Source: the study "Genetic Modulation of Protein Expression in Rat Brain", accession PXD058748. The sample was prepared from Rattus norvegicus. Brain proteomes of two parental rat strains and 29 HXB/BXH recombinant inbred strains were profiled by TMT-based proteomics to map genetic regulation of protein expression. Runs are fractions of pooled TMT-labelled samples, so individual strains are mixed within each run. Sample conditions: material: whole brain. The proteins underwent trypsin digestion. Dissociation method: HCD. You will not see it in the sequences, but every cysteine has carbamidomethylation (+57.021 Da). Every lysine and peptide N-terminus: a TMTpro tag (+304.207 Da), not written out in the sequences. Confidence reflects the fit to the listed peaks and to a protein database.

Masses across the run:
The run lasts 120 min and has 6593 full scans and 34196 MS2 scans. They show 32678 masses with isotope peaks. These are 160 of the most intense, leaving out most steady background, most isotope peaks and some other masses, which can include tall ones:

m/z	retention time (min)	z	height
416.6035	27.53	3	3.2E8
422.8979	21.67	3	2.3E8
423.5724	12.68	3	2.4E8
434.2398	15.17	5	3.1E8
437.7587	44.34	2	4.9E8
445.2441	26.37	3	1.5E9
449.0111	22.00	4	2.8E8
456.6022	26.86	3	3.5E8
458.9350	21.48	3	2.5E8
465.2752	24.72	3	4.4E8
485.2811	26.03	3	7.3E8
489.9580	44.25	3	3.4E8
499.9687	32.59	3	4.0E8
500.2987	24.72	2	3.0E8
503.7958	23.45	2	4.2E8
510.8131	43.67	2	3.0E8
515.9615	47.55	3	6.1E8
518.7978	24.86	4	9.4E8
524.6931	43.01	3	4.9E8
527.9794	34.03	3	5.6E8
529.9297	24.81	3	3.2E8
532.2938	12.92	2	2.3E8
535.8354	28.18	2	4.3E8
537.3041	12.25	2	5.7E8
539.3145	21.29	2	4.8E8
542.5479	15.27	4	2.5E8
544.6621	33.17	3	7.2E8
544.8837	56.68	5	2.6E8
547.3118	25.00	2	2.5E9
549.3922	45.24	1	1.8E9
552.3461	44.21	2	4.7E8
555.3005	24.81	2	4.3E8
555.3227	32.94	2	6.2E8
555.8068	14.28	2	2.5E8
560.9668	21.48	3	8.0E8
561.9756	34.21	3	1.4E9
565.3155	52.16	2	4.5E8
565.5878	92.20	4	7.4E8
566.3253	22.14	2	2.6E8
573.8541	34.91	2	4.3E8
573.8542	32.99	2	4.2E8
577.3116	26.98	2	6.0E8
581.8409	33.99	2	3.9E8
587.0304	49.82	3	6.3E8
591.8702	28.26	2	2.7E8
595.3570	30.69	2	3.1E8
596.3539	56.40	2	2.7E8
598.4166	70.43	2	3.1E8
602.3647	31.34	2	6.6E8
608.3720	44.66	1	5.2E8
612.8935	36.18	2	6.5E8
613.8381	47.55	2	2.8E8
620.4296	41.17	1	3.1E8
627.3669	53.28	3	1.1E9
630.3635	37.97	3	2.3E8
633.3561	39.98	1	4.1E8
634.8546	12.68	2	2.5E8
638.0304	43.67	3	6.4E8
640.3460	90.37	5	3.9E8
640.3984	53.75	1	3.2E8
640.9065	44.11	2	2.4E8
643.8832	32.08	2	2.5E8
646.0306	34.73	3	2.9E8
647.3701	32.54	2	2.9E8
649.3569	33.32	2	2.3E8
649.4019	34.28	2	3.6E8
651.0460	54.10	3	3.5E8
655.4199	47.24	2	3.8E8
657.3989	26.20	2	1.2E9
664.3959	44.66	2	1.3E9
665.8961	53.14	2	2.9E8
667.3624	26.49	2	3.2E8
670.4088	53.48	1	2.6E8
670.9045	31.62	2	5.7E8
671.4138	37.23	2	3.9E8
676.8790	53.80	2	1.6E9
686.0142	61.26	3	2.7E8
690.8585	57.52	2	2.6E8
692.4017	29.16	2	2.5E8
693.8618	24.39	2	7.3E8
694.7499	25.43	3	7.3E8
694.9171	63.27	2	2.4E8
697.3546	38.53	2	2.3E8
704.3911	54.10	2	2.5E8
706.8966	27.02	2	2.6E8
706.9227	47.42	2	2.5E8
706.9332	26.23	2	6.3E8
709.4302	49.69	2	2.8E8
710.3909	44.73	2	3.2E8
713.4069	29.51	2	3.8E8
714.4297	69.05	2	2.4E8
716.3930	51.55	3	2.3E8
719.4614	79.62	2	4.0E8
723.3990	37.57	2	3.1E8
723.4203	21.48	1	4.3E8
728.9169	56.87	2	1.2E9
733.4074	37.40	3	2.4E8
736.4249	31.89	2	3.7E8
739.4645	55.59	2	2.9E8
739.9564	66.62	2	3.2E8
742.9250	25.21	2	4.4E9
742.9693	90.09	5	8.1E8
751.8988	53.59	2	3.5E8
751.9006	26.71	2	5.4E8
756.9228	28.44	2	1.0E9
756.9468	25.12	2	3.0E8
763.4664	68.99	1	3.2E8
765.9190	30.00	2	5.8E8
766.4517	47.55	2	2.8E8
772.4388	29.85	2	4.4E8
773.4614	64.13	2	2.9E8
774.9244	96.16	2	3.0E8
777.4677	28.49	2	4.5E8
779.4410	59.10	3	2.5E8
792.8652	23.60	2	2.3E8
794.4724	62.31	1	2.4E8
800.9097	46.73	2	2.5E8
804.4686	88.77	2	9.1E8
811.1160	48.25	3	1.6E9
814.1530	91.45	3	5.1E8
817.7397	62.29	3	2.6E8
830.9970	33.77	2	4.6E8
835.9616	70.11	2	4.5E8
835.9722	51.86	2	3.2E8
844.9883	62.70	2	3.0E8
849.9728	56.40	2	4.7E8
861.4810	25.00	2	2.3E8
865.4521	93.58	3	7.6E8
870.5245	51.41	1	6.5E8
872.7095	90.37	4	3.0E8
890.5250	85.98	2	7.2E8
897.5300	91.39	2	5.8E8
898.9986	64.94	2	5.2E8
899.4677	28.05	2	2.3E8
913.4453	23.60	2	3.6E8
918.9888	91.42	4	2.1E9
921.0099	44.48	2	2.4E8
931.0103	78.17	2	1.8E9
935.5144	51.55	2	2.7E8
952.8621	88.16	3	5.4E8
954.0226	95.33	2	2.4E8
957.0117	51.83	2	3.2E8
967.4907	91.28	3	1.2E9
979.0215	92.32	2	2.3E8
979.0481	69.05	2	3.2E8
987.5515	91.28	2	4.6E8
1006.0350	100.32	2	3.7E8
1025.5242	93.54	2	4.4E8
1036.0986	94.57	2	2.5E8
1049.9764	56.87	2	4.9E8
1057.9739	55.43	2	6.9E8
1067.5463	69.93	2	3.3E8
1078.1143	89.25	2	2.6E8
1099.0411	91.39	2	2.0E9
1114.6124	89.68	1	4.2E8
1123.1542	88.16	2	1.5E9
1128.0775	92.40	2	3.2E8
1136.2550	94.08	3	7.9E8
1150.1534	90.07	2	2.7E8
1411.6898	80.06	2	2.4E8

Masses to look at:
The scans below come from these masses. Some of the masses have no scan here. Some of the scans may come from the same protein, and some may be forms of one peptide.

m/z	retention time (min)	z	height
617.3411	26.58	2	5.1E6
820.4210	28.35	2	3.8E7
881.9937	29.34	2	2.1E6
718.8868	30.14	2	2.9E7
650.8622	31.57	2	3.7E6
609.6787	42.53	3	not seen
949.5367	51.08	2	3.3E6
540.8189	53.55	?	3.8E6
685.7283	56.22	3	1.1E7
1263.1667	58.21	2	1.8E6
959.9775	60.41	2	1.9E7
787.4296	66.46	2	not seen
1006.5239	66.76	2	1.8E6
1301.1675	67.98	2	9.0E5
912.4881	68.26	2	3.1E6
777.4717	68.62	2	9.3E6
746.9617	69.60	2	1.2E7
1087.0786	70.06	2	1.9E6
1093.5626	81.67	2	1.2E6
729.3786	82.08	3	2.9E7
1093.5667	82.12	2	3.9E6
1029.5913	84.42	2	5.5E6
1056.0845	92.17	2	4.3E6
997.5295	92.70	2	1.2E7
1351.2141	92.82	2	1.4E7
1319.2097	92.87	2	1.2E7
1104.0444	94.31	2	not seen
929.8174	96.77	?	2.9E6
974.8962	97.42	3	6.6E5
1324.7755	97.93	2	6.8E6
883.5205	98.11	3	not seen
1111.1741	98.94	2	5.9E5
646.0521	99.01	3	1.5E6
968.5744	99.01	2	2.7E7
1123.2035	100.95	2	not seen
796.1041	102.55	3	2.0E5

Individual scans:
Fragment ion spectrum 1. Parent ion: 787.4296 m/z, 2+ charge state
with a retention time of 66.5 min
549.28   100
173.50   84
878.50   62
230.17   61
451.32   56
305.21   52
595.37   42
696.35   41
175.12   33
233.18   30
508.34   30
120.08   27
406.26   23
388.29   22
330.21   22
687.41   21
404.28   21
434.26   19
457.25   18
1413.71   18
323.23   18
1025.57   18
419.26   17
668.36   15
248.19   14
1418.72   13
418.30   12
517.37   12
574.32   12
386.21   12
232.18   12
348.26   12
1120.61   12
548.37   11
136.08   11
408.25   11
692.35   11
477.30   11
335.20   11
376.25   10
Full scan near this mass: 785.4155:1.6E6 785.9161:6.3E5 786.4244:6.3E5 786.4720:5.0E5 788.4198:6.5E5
Top hit: EDFPWSGK
Match confidence: 0.99
Protein: ATP-dependent DNA helicase Q1 (Recql, Q6AYJ1)
Marked peaks:
y1 451.32
y2 508.34
y3 595.37
y5 878.50
y6 1025.57
b1 434.26
b2 549.28
b3 696.35
a1 406.26
a3 668.36
F immonium 120.08
cleaved tag 305.21

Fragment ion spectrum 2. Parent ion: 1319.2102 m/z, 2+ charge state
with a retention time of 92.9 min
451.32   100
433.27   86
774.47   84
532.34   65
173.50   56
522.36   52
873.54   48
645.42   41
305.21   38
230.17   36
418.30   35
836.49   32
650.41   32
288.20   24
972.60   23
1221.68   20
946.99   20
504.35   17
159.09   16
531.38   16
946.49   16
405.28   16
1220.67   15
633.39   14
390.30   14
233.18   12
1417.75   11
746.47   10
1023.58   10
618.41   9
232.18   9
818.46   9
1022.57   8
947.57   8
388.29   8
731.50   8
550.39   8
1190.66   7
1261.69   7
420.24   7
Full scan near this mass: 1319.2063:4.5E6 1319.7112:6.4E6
Top hit: QVLEVVSQDDPTWWQAK
Match confidence: 0.99
Protein: MAGUK p55 subfamily member 3 (Mpp3, O88954)
Marked peaks:
y1 451.32
y2 522.36
y3 650.41
y4 836.49
y5 1022.57
y7 1220.67
b1 433.27
b2 532.34
b3 645.42
b4 774.47
b5 873.54
b6 972.60
b10 1417.75
y3-NH3 633.39
a1 405.28
a2 504.35
a4 746.47
W immonium 159.09
cleaved tag 305.21
y5 M+1 1023.58
y7 M+1 1221.68
Probably co-isolated: LISLTDENALAGNEELTVK, 2+, precursor 1319.74. Ions: b2 531.38, y2 550.39, b3 618.41, b4 731.50, b6 947.57, b8 1190.66, b9 1261.69

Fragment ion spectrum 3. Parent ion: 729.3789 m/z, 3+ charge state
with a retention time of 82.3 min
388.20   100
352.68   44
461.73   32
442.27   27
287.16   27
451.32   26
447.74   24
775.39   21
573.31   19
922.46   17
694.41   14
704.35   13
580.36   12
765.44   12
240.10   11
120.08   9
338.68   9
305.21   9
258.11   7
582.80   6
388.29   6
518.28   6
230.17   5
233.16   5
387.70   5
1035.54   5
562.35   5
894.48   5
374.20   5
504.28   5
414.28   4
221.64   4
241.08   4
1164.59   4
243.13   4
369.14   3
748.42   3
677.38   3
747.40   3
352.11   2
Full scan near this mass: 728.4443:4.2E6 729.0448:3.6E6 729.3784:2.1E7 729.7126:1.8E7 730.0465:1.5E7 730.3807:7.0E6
Top hit: HMMAFIEQEANEK
Match confidence: 0.99
Protein: V-type proton ATPase subunit E 1 (Atp6v1e1, Q6PCU2)
Marked peaks:
y1 451.32
y2 580.36
y3 694.41
y4 765.44
y5 894.48
b1 442.27
b1^2 221.64
b2 573.31
b2^2 287.16
b3 704.35
b3^2 352.68
b4 775.39
b4^2 388.20
b5 922.46
b5^2 461.73
b6 1035.54
b6^2 518.28
b7 1164.59
b7^2 582.80
y2-H2O 562.35
y3-NH3 677.38
y4-NH3 748.42
a1 414.28
a4 747.40
int EQ-H2O 240.10
int IE 243.13
int EQ 258.11
F immonium 120.08
cleaved tag 305.21

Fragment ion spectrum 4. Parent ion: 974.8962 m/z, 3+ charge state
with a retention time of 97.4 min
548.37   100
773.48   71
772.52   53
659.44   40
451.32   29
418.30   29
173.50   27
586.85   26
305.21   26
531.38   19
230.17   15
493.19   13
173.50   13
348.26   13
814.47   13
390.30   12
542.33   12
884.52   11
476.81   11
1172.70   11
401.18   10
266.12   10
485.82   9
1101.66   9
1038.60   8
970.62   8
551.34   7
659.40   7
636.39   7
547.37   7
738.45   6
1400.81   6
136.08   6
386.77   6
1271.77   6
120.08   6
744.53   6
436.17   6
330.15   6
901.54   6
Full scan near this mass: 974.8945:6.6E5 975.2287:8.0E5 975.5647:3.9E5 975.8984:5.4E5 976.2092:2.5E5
Top hit: LLQLPTMAVENIVSAHQPQPK
Match confidence: 0.99
Protein: Ubiquitin-associated protein 2 (Ubap2, A0A0G2JYI7)
Marked peaks:
y1 451.32
y2 548.37
y4 773.48
y5 901.54
y6 1038.60
b1 418.30
b2 531.38
b3 659.44
b4 772.52
b6 970.62
b7 1101.66
b8 1172.70
b9 1271.77
b10 1400.81
y3-NH3 659.40
y5-NH3 884.52
a1 390.30
a4 744.53
int HQ 266.12
int PTM 330.15
int PTMA 401.18
cleaved tag 305.21

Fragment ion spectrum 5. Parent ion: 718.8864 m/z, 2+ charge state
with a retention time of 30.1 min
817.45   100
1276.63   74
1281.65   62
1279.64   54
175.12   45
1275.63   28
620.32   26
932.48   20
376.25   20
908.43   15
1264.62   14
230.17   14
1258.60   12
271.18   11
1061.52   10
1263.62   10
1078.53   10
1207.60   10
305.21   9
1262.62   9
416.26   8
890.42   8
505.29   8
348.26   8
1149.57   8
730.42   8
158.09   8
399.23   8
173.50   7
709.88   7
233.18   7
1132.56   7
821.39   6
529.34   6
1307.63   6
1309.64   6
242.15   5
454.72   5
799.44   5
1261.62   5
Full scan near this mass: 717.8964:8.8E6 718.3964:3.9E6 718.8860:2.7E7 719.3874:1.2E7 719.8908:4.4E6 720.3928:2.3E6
Top hit: AEDSGGSLGALR
Match confidence: 0.99
Protein: RAS protein activator like 1 (Rasal1, D3ZHY9)
Marked peaks:
y1 175.12
y4 416.26
y5 529.34
y8 730.42
y9 817.45
y10 932.48
y11 1061.52
b1 376.25
b2 505.29
b3 620.32
b6 821.39
b7 908.43
b9 1078.53
b10 1149.57
y1-NH3 158.09
y2-NH3 271.18
y4-NH3 399.23
y9-H2O 799.44
b7-H2O 890.42
a1 348.26
parent-H2O^2 709.88
int LGA 242.15
cleaved tag 305.21

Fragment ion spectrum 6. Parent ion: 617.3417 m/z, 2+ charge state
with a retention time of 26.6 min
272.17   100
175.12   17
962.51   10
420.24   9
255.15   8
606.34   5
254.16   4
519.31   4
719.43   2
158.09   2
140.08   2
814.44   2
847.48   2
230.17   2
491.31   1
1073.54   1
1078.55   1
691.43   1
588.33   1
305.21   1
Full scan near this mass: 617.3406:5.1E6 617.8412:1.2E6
Top hit: DVSLQDPR
Match confidence: 0.95
Protein: Mitogen-activated protein kinase kinase kinase kinase (Map4k2, A6HZG5)
Marked peaks:
y1 175.12
y2 272.17
y7 814.44
b1 420.24
b2 519.31
b3 606.34
b4 719.43
b5 847.48
b6 962.51
y1-NH3 158.09
y2-H2O 254.16
y2-NH3 255.15
b3-H2O 588.33
a2 491.31
a4 691.43
cleaved tag 305.21

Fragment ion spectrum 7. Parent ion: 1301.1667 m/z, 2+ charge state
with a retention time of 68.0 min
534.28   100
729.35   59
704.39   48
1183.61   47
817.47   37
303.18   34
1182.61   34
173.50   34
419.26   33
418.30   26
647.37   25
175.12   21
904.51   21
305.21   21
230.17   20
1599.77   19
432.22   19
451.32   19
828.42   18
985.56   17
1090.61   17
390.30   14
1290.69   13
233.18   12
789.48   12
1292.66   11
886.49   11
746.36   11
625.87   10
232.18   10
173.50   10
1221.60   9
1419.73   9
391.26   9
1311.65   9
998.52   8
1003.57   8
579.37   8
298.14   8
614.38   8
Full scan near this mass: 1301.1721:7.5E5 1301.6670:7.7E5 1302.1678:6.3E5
Top hit: NDLGLSVSAEEPSAVVPAEEQR
Match confidence: 0.99
Protein: Transmembrane protein 132A (Tmem132a, Q80WF4)
Marked peaks:
y1 175.12
y2 303.18
y3 432.22
y6 729.35
y7 828.42
y9 998.52
y11 1182.61
y12 1311.65
b1 419.26
b2 534.28
b3 647.37
b4 704.39
b5 817.47
b6 904.51
b7 1003.57
b8 1090.61
b10 1290.69
b11 1419.73
b6-H2O 886.49
b7-H2O 985.56
a1 391.26
a5 789.48
parent-NH3^2 1292.66
int PAE 298.14
cleaved tag 305.21
y11 M+1 1183.61

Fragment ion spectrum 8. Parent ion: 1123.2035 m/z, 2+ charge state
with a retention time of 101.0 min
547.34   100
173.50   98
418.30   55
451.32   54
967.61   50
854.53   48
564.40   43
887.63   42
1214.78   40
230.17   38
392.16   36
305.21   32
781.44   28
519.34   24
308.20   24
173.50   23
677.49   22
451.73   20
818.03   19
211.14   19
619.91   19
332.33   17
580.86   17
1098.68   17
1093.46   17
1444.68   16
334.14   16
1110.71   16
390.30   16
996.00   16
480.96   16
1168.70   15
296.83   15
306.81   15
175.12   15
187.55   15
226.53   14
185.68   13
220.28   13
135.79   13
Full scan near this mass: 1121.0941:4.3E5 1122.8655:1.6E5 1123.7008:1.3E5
Top hit: LEPPLIPFM(+15.99)PLLIK
Match confidence: 0.90
Protein: Rap guanine nucleotide exchange factor 4 (Rapgef4, Q9Z1C7)
Marked peaks:
y1 451.32
y2 564.40
y3 677.49
y5 887.63
b1 418.30
b2 547.34
b5 854.53
b6 967.61
y8-CH4SO 1214.78
a1 390.30
a2 519.34
int PL 211.14
int PPL 308.20
int PFM(+15.99) 392.16
cleaved tag 305.21

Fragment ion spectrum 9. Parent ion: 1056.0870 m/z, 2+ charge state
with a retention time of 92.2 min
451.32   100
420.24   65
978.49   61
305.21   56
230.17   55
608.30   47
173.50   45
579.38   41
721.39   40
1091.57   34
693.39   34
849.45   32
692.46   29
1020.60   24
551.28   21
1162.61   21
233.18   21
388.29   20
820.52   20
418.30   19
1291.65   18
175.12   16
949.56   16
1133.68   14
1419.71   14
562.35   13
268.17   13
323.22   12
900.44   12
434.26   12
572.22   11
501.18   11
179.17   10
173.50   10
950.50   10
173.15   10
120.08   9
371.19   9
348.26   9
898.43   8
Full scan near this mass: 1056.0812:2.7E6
Top hit: DMGIQELAEQLQK
Match confidence: 0.99
Protein: Apoptosis-associated speck-like protein containing a CARD (Pycard, Q8CHK8)
Marked peaks:
y1 451.32
y2 579.38
y3 692.46
y4 820.52
y5 949.56
y6 1020.60
y7 1133.68
b1 420.24
b2 551.28
b3 608.30
b4 721.39
b5 849.45
b6 978.49
b7 1091.57
b8 1162.61
b9 1291.65
b10 1419.71
y2-NH3 562.35
a4 693.39
a6 950.50
int IQE 371.19
cleaved tag 305.21

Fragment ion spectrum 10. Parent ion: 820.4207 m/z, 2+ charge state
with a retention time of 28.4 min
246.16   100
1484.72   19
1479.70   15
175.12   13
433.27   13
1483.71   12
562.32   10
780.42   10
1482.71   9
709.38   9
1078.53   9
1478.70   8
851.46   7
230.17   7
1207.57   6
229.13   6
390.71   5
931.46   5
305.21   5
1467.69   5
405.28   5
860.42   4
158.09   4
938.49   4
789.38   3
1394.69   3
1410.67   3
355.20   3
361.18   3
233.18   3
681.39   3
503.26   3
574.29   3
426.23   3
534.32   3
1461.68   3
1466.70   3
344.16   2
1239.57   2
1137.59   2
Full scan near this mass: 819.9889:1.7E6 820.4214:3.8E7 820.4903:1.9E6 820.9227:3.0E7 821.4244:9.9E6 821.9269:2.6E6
Top hit: QEFAASQAAADAR
Match confidence: 0.99
Protein: Mitochondrial import inner membrane translocase subunit TIM16 (Magmas-ps1, Q6EIX2)
Marked peaks:
y1 175.12
y2 246.16
y3 361.18
y5 503.26
y6 574.29
y8 789.38
y9 860.42
y10 931.46
y11 1078.53
y12 1207.57
b1 433.27
b2 562.32
b3 709.38
b4 780.42
b5 851.46
b6 938.49
b8 1137.59
b11 1394.69
y1-NH3 158.09
y2-NH3 229.13
y3-NH3 344.16
a1 405.28
a2 534.32
a3 681.39
cleaved tag 305.21

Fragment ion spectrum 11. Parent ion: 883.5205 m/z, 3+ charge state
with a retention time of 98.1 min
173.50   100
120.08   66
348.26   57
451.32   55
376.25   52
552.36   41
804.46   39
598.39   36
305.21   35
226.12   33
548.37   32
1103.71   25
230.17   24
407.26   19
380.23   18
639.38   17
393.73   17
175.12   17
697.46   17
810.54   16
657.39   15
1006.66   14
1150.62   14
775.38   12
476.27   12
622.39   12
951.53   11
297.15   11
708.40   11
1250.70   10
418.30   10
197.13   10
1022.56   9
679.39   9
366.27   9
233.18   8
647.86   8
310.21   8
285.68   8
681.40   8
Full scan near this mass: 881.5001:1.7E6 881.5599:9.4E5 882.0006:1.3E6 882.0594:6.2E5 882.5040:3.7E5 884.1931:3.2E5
Top hit: APPSFFAQVPQAPPVLVFK
Match confidence: 0.99
Protein: Aspartate aminotransferase, cytoplasmic (Got1, P13221)
Marked peaks:
y1 451.32
y2 598.39
y3 697.46
y4 810.54
y6 1006.66
y7 1103.71
y7^2 552.36
b1 376.25
b4 657.39
b5 804.46
b6 951.53
b7 1022.56
b8 1150.62
b4-H2O 639.38
a1 348.26
int VP 197.13
int PQ 226.12
int PQA 297.15
int PVL 310.21
int PPVL 407.26
F immonium 120.08
cleaved tag 305.21

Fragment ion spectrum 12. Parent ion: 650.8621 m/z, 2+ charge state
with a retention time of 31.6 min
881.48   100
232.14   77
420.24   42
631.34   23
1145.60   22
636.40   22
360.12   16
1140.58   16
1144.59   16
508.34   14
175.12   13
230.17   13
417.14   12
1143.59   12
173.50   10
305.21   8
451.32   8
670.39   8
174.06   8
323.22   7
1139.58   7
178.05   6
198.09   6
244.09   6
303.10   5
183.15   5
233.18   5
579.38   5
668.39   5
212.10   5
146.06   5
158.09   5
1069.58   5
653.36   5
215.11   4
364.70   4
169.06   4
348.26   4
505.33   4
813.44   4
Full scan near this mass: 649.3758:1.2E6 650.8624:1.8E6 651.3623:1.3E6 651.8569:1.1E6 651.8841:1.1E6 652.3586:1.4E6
Top hit: DPNPIIDGR
Match confidence: 0.98
Protein: RNA-binding protein 24 (Rbm24, M0R7T6)
Marked peaks:
y1 175.12
y2 232.14
y6 670.39
y8 881.48
b1 420.24
b3 631.34
b7 1069.58
y1-NH3 158.09
y2-NH3 215.11
y6-NH3 653.36
int PN 212.10
cleaved tag 305.21

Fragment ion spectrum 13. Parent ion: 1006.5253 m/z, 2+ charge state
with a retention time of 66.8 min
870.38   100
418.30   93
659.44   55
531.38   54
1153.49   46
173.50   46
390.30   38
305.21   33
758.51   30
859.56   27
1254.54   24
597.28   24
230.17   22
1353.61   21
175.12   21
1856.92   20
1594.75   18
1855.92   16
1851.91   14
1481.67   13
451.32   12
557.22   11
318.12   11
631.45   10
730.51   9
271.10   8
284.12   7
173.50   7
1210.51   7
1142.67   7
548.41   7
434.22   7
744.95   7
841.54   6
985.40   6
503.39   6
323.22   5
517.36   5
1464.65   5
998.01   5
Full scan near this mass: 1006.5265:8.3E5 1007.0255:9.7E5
Top hit: LLQVTPADSGEYVCR
Match confidence: 0.99
Protein: Heparan sulfate proteoglycan 2 (Hspg2, F1LTJ5)
Marked peaks:
y1 175.12
y3 434.22
y4 597.28
y7 870.38
y8 985.40
y10 1153.49
y11 1254.54
y12 1353.61
y13 1481.67
y14 1594.75
b1 418.30
b2 531.38
b3 659.44
b4 758.51
b5 859.56
b8 1142.67
y2-NH3 318.12
y13-NH3 1464.65
b5-H2O 841.54
a1 390.30
a2 503.39
a3 631.45
a4 730.51
parent-NH3^2 998.01
int PAD 284.12
int PADSGE 557.22
cleaved tag 305.21

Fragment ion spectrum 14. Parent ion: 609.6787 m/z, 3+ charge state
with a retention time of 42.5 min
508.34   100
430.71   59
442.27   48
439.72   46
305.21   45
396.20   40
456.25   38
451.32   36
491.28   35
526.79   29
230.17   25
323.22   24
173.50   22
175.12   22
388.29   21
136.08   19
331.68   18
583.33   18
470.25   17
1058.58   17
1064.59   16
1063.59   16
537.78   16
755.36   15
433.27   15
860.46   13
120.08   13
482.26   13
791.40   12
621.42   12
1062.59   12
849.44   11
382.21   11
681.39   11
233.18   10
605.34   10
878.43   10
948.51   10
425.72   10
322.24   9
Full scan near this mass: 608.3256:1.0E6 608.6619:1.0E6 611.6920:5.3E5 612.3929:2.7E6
Top hit: HYGESITNIGK
Match confidence: 0.99
Protein: DDHD domain containing 1 (Ddhd1, A0A8I5ZSB2)
Marked peaks:
y1 451.32
y2 508.34
y3 621.42
b1 442.27
b2 605.34
b3^2 331.68
b4 791.40
b4^2 396.20
b5 878.43
b5^2 439.72
b5-H2O^2 430.71
b7-H2O^2 537.78
Y immonium 136.08
cleaved tag 305.21

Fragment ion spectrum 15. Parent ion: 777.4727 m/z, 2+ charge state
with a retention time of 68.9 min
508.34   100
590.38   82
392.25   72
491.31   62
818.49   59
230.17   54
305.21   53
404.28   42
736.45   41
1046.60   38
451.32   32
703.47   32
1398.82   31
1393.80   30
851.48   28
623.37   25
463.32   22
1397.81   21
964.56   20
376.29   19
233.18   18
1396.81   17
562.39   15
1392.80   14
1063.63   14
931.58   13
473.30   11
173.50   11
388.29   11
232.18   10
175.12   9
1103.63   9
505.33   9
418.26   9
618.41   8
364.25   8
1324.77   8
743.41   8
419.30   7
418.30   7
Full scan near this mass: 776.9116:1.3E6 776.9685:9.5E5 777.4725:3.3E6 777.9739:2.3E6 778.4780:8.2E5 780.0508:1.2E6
Top hit: SVVIDLDGK
Match confidence: 0.99
Protein: Contactin associated protein family member 4 (Cntnap4, A0ABK0L7V6)
Marked peaks:
y1 451.32
y2 508.34
y3 623.37
y4 736.45
y5 851.48
y6 964.56
y7 1063.63
b1 392.25
b2 491.31
b3 590.38
b4 703.47
b5 818.49
b6 931.58
b7 1046.60
b8 1103.63
b2-H2O 473.30
a1 364.25
a2 463.32
a3 562.39
cleaved tag 305.21

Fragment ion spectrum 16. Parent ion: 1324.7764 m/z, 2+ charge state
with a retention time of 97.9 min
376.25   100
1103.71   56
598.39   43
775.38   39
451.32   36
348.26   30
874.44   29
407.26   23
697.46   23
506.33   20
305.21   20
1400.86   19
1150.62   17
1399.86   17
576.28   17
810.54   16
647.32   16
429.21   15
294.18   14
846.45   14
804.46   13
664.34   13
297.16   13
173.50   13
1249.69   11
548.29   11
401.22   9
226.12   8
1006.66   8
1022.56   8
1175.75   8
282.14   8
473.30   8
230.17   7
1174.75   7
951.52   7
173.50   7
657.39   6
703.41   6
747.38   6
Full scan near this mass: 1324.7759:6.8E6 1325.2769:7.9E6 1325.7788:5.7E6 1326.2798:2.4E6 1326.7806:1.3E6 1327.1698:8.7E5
Same neutral mass as scan 11, in a different charge state and at about the same time. Recurring here: scan 11's b7, b8, y1, y2, y3, y4, y6 and y7.
Top hit: APPSFFAQVPQAPPVLVFK
Match confidence: 0.99
Protein: Aspartate aminotransferase, cytoplasmic (Got1, P13221)
Marked peaks:
y1 451.32
y2 598.39
y3 697.46
y4 810.54
y6 1006.66
y7 1103.71
y8 1174.75
y10 1399.86
b1 376.25
b2 473.30
b4 657.39
b5 804.46
b6 951.52
b7 1022.56
b8 1150.62
b9 1249.69
a1 348.26
int PQ 226.12
int PPS 282.14
int PPV 294.18
int PQA 297.16
int PPVL 407.26
int PPSF 429.21
int PPVLV 506.33
int PPSFF 576.28
int PPSFFA 647.32
cleaved tag 305.21
y8 M+1 1175.75
y10 M+1 1400.86

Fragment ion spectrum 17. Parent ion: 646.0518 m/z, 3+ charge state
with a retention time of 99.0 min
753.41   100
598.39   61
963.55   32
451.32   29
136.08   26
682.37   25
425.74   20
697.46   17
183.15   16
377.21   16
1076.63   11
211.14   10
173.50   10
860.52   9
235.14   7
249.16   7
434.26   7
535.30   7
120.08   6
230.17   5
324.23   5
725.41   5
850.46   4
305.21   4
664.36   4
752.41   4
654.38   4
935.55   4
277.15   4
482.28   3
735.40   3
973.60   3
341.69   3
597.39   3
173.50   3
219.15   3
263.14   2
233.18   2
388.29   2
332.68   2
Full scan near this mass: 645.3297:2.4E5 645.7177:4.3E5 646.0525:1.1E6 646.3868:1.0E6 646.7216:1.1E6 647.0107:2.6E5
Top hit: ETFAPILYVFK
Match confidence: 0.99
Protein: Alpha-aminoadipic semialdehyde dehydrogenase (Aldh7a1, Q64057)
Marked peaks:
y1 451.32
y2 598.39
y3 697.46
y4 860.52
y5 973.60
b1 434.26
b2 535.30
b3 682.37
b4 753.41
b5 850.46
b6 963.55
b7 1076.63
b3-H2O 664.36
b4-H2O 735.40
a3 654.38
a4 725.41
a6 935.55
int PI-CO 183.15
int PI 211.14
int YV-CO 235.14
int LY-CO 249.16
int YV 263.14
int LY 277.15
int PIL 324.23
F immonium 120.08
Y immonium 136.08
cleaved tag 305.21

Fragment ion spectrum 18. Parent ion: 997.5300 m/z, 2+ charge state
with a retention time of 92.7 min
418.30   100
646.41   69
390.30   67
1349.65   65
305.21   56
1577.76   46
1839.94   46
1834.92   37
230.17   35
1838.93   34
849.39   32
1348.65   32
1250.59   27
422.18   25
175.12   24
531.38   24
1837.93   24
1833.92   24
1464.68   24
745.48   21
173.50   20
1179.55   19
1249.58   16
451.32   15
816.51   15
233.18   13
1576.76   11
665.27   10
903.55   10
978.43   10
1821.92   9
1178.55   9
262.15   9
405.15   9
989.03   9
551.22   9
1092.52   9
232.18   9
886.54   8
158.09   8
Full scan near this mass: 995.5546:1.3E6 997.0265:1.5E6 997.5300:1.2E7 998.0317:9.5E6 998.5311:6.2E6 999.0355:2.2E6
Top hit: ILDVASLEALNECSR
Match confidence: 0.99
Protein: Stalled ribosome sensor GCN1 (Gcn1, F1LRI5)
Marked peaks:
y1 175.12
y2 262.15
y3 422.18
y4 551.22
y5 665.27
y7 849.39
y8 978.43
y10 1178.55
y11 1249.58
y12 1348.65
y14 1576.76
b1 418.30
b2 531.38
b3 646.41
b4 745.48
b5 816.51
b6 903.55
y1-NH3 158.09
y3-NH3 405.15
a1 390.30
parent-NH3^2 989.03
cleaved tag 305.21

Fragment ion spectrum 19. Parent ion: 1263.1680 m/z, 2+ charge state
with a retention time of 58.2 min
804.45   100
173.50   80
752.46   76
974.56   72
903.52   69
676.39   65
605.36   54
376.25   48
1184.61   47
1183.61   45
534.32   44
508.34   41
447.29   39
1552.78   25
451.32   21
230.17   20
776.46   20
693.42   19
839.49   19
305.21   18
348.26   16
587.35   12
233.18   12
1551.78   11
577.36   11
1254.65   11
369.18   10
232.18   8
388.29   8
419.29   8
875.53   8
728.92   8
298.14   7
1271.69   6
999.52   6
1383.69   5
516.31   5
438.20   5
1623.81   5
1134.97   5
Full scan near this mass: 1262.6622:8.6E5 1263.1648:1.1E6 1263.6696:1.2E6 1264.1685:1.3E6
Top hit: AASAAQVAPAEAPSCSPFGK
Match confidence: 0.99
Protein: 55 kDa erythrocyte membrane protein (Mpp1, Q6F6B2)
Marked peaks:
y1 451.32
y2 508.34
y4 752.46
y5 839.49
y6 999.52
y8 1183.61
y9 1254.65
y10 1383.69
y12 1551.78
b1 376.25
b2 447.29
b3 534.32
b4 605.36
b5 676.39
b6 804.45
b7 903.52
b8 974.56
b11 1271.69
b3-H2O 516.31
b4-H2O 587.35
a1 348.26
a2 419.29
a4 577.36
a6 776.46
a7 875.53
int PAE 298.14
int APAE 369.18
cleaved tag 305.21
y8 M+1 1184.61

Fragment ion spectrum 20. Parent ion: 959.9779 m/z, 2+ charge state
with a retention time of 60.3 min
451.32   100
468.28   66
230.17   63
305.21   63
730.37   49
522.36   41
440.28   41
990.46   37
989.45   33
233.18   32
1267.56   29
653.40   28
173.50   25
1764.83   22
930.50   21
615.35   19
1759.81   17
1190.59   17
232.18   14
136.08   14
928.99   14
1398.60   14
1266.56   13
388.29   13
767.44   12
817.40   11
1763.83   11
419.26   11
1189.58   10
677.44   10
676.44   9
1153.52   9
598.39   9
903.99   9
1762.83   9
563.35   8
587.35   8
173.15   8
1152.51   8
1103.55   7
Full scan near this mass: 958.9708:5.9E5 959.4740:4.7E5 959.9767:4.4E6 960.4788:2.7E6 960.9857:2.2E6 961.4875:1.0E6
Top hit: YFDSGDYNMAK
Match confidence: 0.99
Protein: Alpha-endosulfine (Ensa, P60841) (or a close relative)
Marked peaks:
y1 451.32
y2 522.36
y3 653.40
y4 767.44
y5 930.50
y8 1189.58
b1 468.28
b2 615.35
b3 730.37
b4 817.40
b6 989.45
b7 1152.51
b8 1266.56
a1 440.28
a2 587.35
Y immonium 136.08
cleaved tag 305.21
b6 M+1 990.46
b7 M+1 1153.52

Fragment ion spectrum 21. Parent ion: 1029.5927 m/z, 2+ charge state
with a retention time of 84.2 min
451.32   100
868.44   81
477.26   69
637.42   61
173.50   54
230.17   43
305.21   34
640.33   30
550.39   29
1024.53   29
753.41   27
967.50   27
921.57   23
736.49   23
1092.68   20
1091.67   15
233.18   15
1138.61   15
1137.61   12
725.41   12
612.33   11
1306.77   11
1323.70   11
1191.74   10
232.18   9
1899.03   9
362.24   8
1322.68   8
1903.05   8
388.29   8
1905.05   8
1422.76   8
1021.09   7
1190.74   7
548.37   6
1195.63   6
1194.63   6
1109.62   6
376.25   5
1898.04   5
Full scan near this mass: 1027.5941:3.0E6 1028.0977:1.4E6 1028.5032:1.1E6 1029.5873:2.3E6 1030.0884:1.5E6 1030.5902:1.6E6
Top hit: GDYLDVGIGQVSVK
Match confidence: 0.99
Protein: DDHD domain containing 2 (Ddhd2, D3ZJ91)
Marked peaks:
y1 451.32
y2 550.39
y3 637.42
y4 736.49
y6 921.57
y8 1091.67
y9 1190.74
b1 362.24
b2 477.26
b3 640.33
b4 753.41
b5 868.44
b6 967.50
b7 1024.53
b8 1137.61
b9 1194.63
b10 1322.68
a3 612.33
a4 725.41
a8 1109.62
cleaved tag 305.21
y8 M+1 1092.68
b8 M+1 1138.61
b9 M+1 1195.63
b10 M+1 1323.70

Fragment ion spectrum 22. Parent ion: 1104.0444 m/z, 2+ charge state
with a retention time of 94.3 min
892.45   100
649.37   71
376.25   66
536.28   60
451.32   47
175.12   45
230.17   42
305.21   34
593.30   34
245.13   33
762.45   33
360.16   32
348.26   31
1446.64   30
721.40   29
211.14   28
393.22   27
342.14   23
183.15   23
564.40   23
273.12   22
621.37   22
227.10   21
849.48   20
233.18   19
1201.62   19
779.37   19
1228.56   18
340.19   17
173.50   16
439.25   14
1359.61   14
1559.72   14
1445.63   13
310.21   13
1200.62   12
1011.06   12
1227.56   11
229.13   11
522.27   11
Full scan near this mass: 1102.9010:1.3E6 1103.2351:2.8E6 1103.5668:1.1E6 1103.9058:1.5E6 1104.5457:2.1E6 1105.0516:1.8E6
Top hit: ACLISMGYDLGEAEFAR
Match confidence: 0.99
Protein: Actinin alpha 2 (Actn2, A0A8I6ARF4)
Marked peaks:
y1 175.12
y3 393.22
y4 522.27
y5 593.30
y7 779.37
y8 892.45
y11 1227.56
y13 1445.63
b1 376.25
b2 536.28
b3 649.37
b4 762.45
b5 849.48
b8 1200.62
y2-NH3 229.13
a1 348.26
a3 621.37
cleaved tag 305.21

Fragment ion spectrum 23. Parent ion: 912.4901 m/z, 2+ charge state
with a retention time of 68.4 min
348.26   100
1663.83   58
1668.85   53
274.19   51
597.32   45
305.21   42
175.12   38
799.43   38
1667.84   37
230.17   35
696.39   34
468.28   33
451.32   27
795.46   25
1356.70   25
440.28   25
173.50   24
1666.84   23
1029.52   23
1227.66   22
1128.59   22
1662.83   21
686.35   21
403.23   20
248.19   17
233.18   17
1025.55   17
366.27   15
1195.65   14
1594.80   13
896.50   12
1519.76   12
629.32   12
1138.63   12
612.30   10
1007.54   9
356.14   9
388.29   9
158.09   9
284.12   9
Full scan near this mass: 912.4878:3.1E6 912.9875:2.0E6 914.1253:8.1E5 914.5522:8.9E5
Top hit: YEVVTELGPEEVR
Match confidence: 0.99
Protein: DDHD domain containing 1 (Ddhd1, A0A8I5ZSB2)
Marked peaks:
y1 175.12
y2 274.19
y3 403.23
y5 629.32
y6 686.35
y7 799.43
y9 1029.52
y10 1128.59
y11 1227.66
y12 1356.70
b1 468.28
b2 597.32
b3 696.39
b4 795.46
b5 896.50
b6 1025.55
b7 1138.63
b8 1195.65
y1-NH3 158.09
y5-NH3 612.30
b6-H2O 1007.54
a1 440.28
int GPE 284.12
int PEE 356.14
cleaved tag 305.21

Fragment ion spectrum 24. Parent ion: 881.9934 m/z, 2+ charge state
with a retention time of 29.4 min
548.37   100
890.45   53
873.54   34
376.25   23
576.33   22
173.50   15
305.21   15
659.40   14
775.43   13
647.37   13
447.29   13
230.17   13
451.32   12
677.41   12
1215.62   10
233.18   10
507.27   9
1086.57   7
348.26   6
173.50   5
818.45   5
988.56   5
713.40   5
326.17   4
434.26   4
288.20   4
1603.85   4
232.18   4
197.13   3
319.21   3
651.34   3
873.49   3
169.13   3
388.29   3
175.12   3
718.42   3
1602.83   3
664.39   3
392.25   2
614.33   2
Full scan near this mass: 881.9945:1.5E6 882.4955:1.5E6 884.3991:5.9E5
Top hit: AAEAQDPVEPK
Match confidence: 0.99
Protein: G/T mismatch-specific thymine DNA glycosylase (Tdg, A0A096MK32)
Marked peaks:
y1 451.32
y2 548.37
y3 677.41
y5 873.54
y6 988.56
b1 376.25
b2 447.29
b3 576.33
b4 647.37
b5 775.43
b6 890.45
b8 1086.57
b9 1215.62
y3-H2O 659.40
a1 348.26
parent-NH3^2 873.49
int PV-CO 169.13
int PV 197.13
int PVE 326.17
cleaved tag 305.21

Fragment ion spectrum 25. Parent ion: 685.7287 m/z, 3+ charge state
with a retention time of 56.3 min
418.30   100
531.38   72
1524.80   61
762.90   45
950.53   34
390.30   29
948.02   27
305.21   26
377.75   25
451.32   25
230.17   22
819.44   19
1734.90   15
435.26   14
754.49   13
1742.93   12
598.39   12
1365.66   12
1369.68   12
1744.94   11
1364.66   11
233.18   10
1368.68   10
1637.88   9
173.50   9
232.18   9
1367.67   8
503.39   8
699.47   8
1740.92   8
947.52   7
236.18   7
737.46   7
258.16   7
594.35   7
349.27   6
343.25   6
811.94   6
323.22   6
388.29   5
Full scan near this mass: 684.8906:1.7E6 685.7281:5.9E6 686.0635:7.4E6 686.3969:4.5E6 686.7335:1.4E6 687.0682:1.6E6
Top hit: IIPATQEEDRFK
Match confidence: 0.99
Protein: MAGUK p55 subfamily member 3 (Mpp3, O88954)
Marked peaks:
y1 451.32
y2 598.39
y3 754.49
y3^2 377.75
y4^2 435.26
y10 1524.80
y10^2 762.90
y11 1637.88
y11^2 819.44
b1 418.30
b2 531.38
b4 699.47
y3-NH3 737.46
a1 390.30
a2 503.39
cleaved tag 305.21

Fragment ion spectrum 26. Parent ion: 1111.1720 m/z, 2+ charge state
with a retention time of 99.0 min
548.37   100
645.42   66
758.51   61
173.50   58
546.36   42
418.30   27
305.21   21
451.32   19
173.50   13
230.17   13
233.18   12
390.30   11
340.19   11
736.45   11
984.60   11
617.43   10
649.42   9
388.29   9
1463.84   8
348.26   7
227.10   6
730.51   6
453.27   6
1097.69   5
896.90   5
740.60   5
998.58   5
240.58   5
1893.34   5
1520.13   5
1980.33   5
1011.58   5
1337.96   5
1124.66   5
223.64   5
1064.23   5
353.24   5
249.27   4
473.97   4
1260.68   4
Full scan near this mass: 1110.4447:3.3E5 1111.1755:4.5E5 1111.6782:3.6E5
Top hit: LQVLPELLFQSTPK
Match confidence: 0.99
Protein: Slit homolog 3 protein (Slit3, O88280)
Marked peaks:
y1 451.32
y2 548.37
y3 649.42
y4 736.45
y6 1011.58
y7 1124.66
y10 1463.84
b1 418.30
b2 546.36
b3 645.42
b4 758.51
b6 984.60
b7 1097.69
a1 390.30
a3 617.43
a4 730.51
int PE 227.10
int LPE 340.19
int LPEL 453.27
cleaved tag 305.21

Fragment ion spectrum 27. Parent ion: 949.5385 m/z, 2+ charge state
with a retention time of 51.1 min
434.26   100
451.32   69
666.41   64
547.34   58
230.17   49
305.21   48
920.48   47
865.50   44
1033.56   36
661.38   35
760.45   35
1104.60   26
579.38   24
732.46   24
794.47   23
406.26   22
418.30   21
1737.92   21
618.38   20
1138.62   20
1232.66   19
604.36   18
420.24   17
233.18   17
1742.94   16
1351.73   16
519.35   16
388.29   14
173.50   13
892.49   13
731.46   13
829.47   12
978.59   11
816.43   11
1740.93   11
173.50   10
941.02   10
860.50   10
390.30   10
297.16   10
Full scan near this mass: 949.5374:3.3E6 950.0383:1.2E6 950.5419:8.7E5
Top hit: EIGGVCIAQSQK
Match confidence: 0.99
Protein: Metabotropic glutamate receptor 8 (Grm8, P70579)
Marked peaks:
y1 451.32
y2 579.38
y3 666.41
y4 794.47
y5 865.50
y6 978.59
y7 1138.62
y10 1351.73
b1 434.26
b2 547.34
b3 604.36
b4 661.38
b5 760.45
b6 920.48
b7 1033.56
b8 1104.60
b9 1232.66
a1 406.26
a2 519.35
a5 732.46
a6 892.49
parent-NH3^2 941.02
cleaved tag 305.21

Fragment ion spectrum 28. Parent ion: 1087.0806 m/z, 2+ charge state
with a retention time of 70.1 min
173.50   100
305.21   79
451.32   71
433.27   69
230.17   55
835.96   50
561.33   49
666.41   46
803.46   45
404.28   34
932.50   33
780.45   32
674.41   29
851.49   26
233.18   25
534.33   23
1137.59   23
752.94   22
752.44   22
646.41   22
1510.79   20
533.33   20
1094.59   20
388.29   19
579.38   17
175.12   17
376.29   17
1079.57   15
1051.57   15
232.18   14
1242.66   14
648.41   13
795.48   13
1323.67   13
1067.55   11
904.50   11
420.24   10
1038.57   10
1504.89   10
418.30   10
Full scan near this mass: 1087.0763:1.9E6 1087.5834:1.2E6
Top hit: QQLEEFGWANSQK
Match confidence: 0.99
Protein: Dual specificity protein phosphatase 15 (Dusp15, B4F7B7)
Marked peaks:
y1 451.32
y2 579.38
y3 666.41
y4 780.45
y5 851.49
y7 1094.59
b1 433.27
b2 561.33
b3 674.41
b4 803.46
b5 932.50
b6 1079.57
a5 904.50
a6 1051.57
cleaved tag 305.21

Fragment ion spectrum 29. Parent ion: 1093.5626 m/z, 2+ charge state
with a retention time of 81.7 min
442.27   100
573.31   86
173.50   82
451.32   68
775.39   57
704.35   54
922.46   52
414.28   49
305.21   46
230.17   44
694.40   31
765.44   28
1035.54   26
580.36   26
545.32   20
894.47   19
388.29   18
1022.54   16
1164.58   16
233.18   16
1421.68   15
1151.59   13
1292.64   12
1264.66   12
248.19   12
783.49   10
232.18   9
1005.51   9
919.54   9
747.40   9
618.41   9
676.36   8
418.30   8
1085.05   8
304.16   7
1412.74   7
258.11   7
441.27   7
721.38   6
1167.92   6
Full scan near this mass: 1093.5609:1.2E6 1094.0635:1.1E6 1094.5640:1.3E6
Same neutral mass as scan 3, in a different charge state. Shared peaks include scan 3's b4, b5, b6, b7, y1, y2, y3 and y4.
Top hit: HMMAFIEQEANEK
Match confidence: 0.99
Protein: V-type proton ATPase subunit E 1 (Atp6v1e1, Q6PCU2)
Marked peaks:
y1 451.32
y2 580.36
y3 694.40
y4 765.44
y6 1022.54
y7 1151.59
y8 1264.66
b1 442.27
b2 573.31
b3 704.35
b4 775.39
b5 922.46
b6 1035.54
b7 1164.58
b8 1292.64
b9 1421.68
y6-NH3 1005.51
a1 414.28
a2 545.32
a3 676.36
a4 747.40
a5 894.47
parent-NH3^2 1085.05
int EQ 258.11
cleaved tag 305.21

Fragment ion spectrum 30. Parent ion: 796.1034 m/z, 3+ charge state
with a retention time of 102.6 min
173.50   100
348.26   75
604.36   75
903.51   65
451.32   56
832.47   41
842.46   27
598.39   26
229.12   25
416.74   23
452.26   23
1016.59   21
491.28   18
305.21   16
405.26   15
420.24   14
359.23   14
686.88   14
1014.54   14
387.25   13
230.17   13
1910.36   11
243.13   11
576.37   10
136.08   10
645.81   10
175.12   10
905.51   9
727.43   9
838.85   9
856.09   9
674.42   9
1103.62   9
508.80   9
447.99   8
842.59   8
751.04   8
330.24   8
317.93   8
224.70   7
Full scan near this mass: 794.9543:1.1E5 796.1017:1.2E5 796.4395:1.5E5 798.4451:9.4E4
Top hit: DAILDALENLTADEFK
Match confidence: 0.99
Protein: Apoptosis-associated speck-like protein containing a CARD (Pycard, Q8CHK8)
Marked peaks:
y1 451.32
y2 598.39
y3 727.43
y4 842.46
y6 1014.54
b1 420.24
b2 491.28
b3 604.36
b5 832.47
b6 903.51
b7 1016.59
a3 576.37
int LD 229.12
int LE 243.13
cleaved tag 305.21

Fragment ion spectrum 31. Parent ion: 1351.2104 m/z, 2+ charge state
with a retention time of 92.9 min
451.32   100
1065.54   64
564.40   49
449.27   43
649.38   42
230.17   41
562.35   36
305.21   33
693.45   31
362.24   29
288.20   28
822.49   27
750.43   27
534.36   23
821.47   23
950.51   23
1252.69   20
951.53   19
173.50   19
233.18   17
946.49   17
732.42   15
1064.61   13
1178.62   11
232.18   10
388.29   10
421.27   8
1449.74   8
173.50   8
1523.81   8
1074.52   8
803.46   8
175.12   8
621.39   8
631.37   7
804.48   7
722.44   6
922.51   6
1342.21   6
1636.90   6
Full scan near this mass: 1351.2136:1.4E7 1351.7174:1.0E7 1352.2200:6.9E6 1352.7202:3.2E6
Top hit: GSLSTAEDLGDVSTLEEELK
Match confidence: 0.99
Protein: DDHD domain containing 2 (Ddhd2, D3ZJ91)
Marked peaks:
y1 451.32
y2 564.40
y3 693.45
y4 822.49
y5 951.53
y6 1064.61
y8 1252.69
y11 1523.81
y12 1636.90
b1 362.24
b2 449.27
b3 562.35
b4 649.38
b5 750.43
b6 821.47
b7 950.51
b8 1065.54
b9 1178.62
b12 1449.74
y4-H2O 804.48
b4-H2O 631.37
b5-H2O 732.42
b6-H2O 803.46
a2 421.27
a3 534.36
a4 621.39
a5 722.44
a7 922.51
parent-H2O^2 1342.21
cleaved tag 305.21

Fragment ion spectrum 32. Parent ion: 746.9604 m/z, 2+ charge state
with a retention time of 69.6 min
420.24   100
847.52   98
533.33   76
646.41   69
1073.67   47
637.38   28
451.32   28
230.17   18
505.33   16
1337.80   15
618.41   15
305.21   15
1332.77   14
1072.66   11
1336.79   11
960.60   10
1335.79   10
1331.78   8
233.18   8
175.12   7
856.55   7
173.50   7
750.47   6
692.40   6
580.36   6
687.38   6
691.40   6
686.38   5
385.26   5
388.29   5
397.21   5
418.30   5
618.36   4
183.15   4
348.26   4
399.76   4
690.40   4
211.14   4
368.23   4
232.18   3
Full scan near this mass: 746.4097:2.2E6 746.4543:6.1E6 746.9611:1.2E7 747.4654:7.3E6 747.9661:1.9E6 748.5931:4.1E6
Top hit: DIIPLGEK
Match confidence: 0.90
Protein: Spectrin alpha chain, erythrocytic 1 (Spta1, D4A678)
Marked peaks:
y1 451.32
y2 580.36
y3 637.38
y4 750.47
y5 847.52
y6 960.60
b1 420.24
b2 533.33
b3 646.41
b5 856.55
a2 505.33
a3 618.41
int IP-CO 183.15
int IP 211.14
int PLGE 397.21
cleaved tag 305.21

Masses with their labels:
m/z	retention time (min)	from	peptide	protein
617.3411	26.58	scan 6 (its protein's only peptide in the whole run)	DVSLQDPR	Map4k2 (rests on one peptide)
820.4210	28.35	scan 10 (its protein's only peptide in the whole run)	QEFAASQAAADAR	Magmas-ps1 (rests on one peptide)
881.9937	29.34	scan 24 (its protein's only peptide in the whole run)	AAEAQDPVEPK	Tdg (rests on one peptide)
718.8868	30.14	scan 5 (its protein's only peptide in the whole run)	AEDSGGSLGALR	Rasal1 (rests on one peptide)
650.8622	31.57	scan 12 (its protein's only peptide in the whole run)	DPNPIIDGR	Rbm24 (rests on one peptide)
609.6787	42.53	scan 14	HYGESITNIGK	Ddhd1
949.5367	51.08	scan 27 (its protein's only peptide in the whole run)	EIGGVCIAQSQK	Grm8 (rests on one peptide)
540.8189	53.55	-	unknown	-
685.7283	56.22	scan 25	IIPATQEEDRFK	Mpp3
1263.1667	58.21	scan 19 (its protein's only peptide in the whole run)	AASAAQVAPAEAPSCSPFGK	Mpp1 (rests on one peptide)
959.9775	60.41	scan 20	YFDSGDYNMAK	Ensa (or a close relative)
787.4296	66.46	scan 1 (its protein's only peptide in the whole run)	EDFPWSGK	Recql (rests on one peptide)
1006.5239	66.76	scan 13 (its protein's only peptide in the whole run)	LLQVTPADSGEYVCR	Hspg2 (rests on one peptide)
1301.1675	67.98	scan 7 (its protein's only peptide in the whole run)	NDLGLSVSAEEPSAVVPAEEQR	Tmem132a (rests on one peptide)
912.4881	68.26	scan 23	YEVVTELGPEEVR	Ddhd1
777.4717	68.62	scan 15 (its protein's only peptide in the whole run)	SVVIDLDGK	Cntnap4 (rests on one peptide)
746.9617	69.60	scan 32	DIIPLGEK	Spta1
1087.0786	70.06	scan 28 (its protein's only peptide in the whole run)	QQLEEFGWANSQK	Dusp15 (rests on one peptide)
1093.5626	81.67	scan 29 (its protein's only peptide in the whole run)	HMMAFIEQEANEK	Atp6v1e1 (rests on one peptide)
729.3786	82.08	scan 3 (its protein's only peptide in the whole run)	HMMAFIEQEANEK	Atp6v1e1 (rests on one peptide)
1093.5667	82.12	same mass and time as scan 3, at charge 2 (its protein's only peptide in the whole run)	HMMAFIEQEANEK	Atp6v1e1 (rests on one peptide)
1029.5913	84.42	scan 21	GDYLDVGIGQVSVK	Ddhd2
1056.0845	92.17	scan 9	DMGIQELAEQLQK	Pycard
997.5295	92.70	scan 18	ILDVASLEALNECSR	Gcn1
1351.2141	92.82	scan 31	GSLSTAEDLGDVSTLEEELK	Ddhd2
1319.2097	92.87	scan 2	QVLEVVSQDDPTWWQAK	Mpp3
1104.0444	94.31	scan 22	ACLISMGYDLGEAEFAR	Actn2
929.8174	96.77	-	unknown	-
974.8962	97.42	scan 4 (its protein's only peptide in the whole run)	LLQLPTMAVENIVSAHQPQPK	Ubap2 (rests on one peptide)
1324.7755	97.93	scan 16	APPSFFAQVPQAPPVLVFK	Got1
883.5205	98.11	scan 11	APPSFFAQVPQAPPVLVFK	Got1
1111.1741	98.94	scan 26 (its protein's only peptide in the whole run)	LQVLPELLFQSTPK	Slit3 (rests on one peptide)
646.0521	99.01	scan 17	ETFAPILYVFK	Aldh7a1
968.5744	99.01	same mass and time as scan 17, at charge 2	ETFAPILYVFK	Aldh7a1
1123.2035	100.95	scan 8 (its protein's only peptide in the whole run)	LEPPLIPFM(+15.99)PLLIK	Rapgef4 (rests on one peptide)
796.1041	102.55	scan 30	DAILDALENLTADEFK	Pycard

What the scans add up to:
- Scans 2 and 25: 2 peptides of MAGUK p55 subfamily member 3 (Mpp3, O88954). These scans cover residues 214-225 and 258-274 of its 585 residues.
- Scans 9 and 30: 2 peptides of Apoptosis-associated speck-like protein containing a CARD (Pycard, Q8CHK8). These scans cover residues 6-21 and 75-87 of its 193 residues.
- Scans 14 and 23: 2 peptides of DDHD domain containing 1 (Ddhd1, A0A8I5ZSB2). These scans cover residues 144-156 and 751-761 of its 917 residues.
- Scans 21 and 31: 2 peptides of DDHD domain containing 2 (Ddhd2, D3ZJ91). These scans cover residues 376-395 and 467-480 of its 699 residues.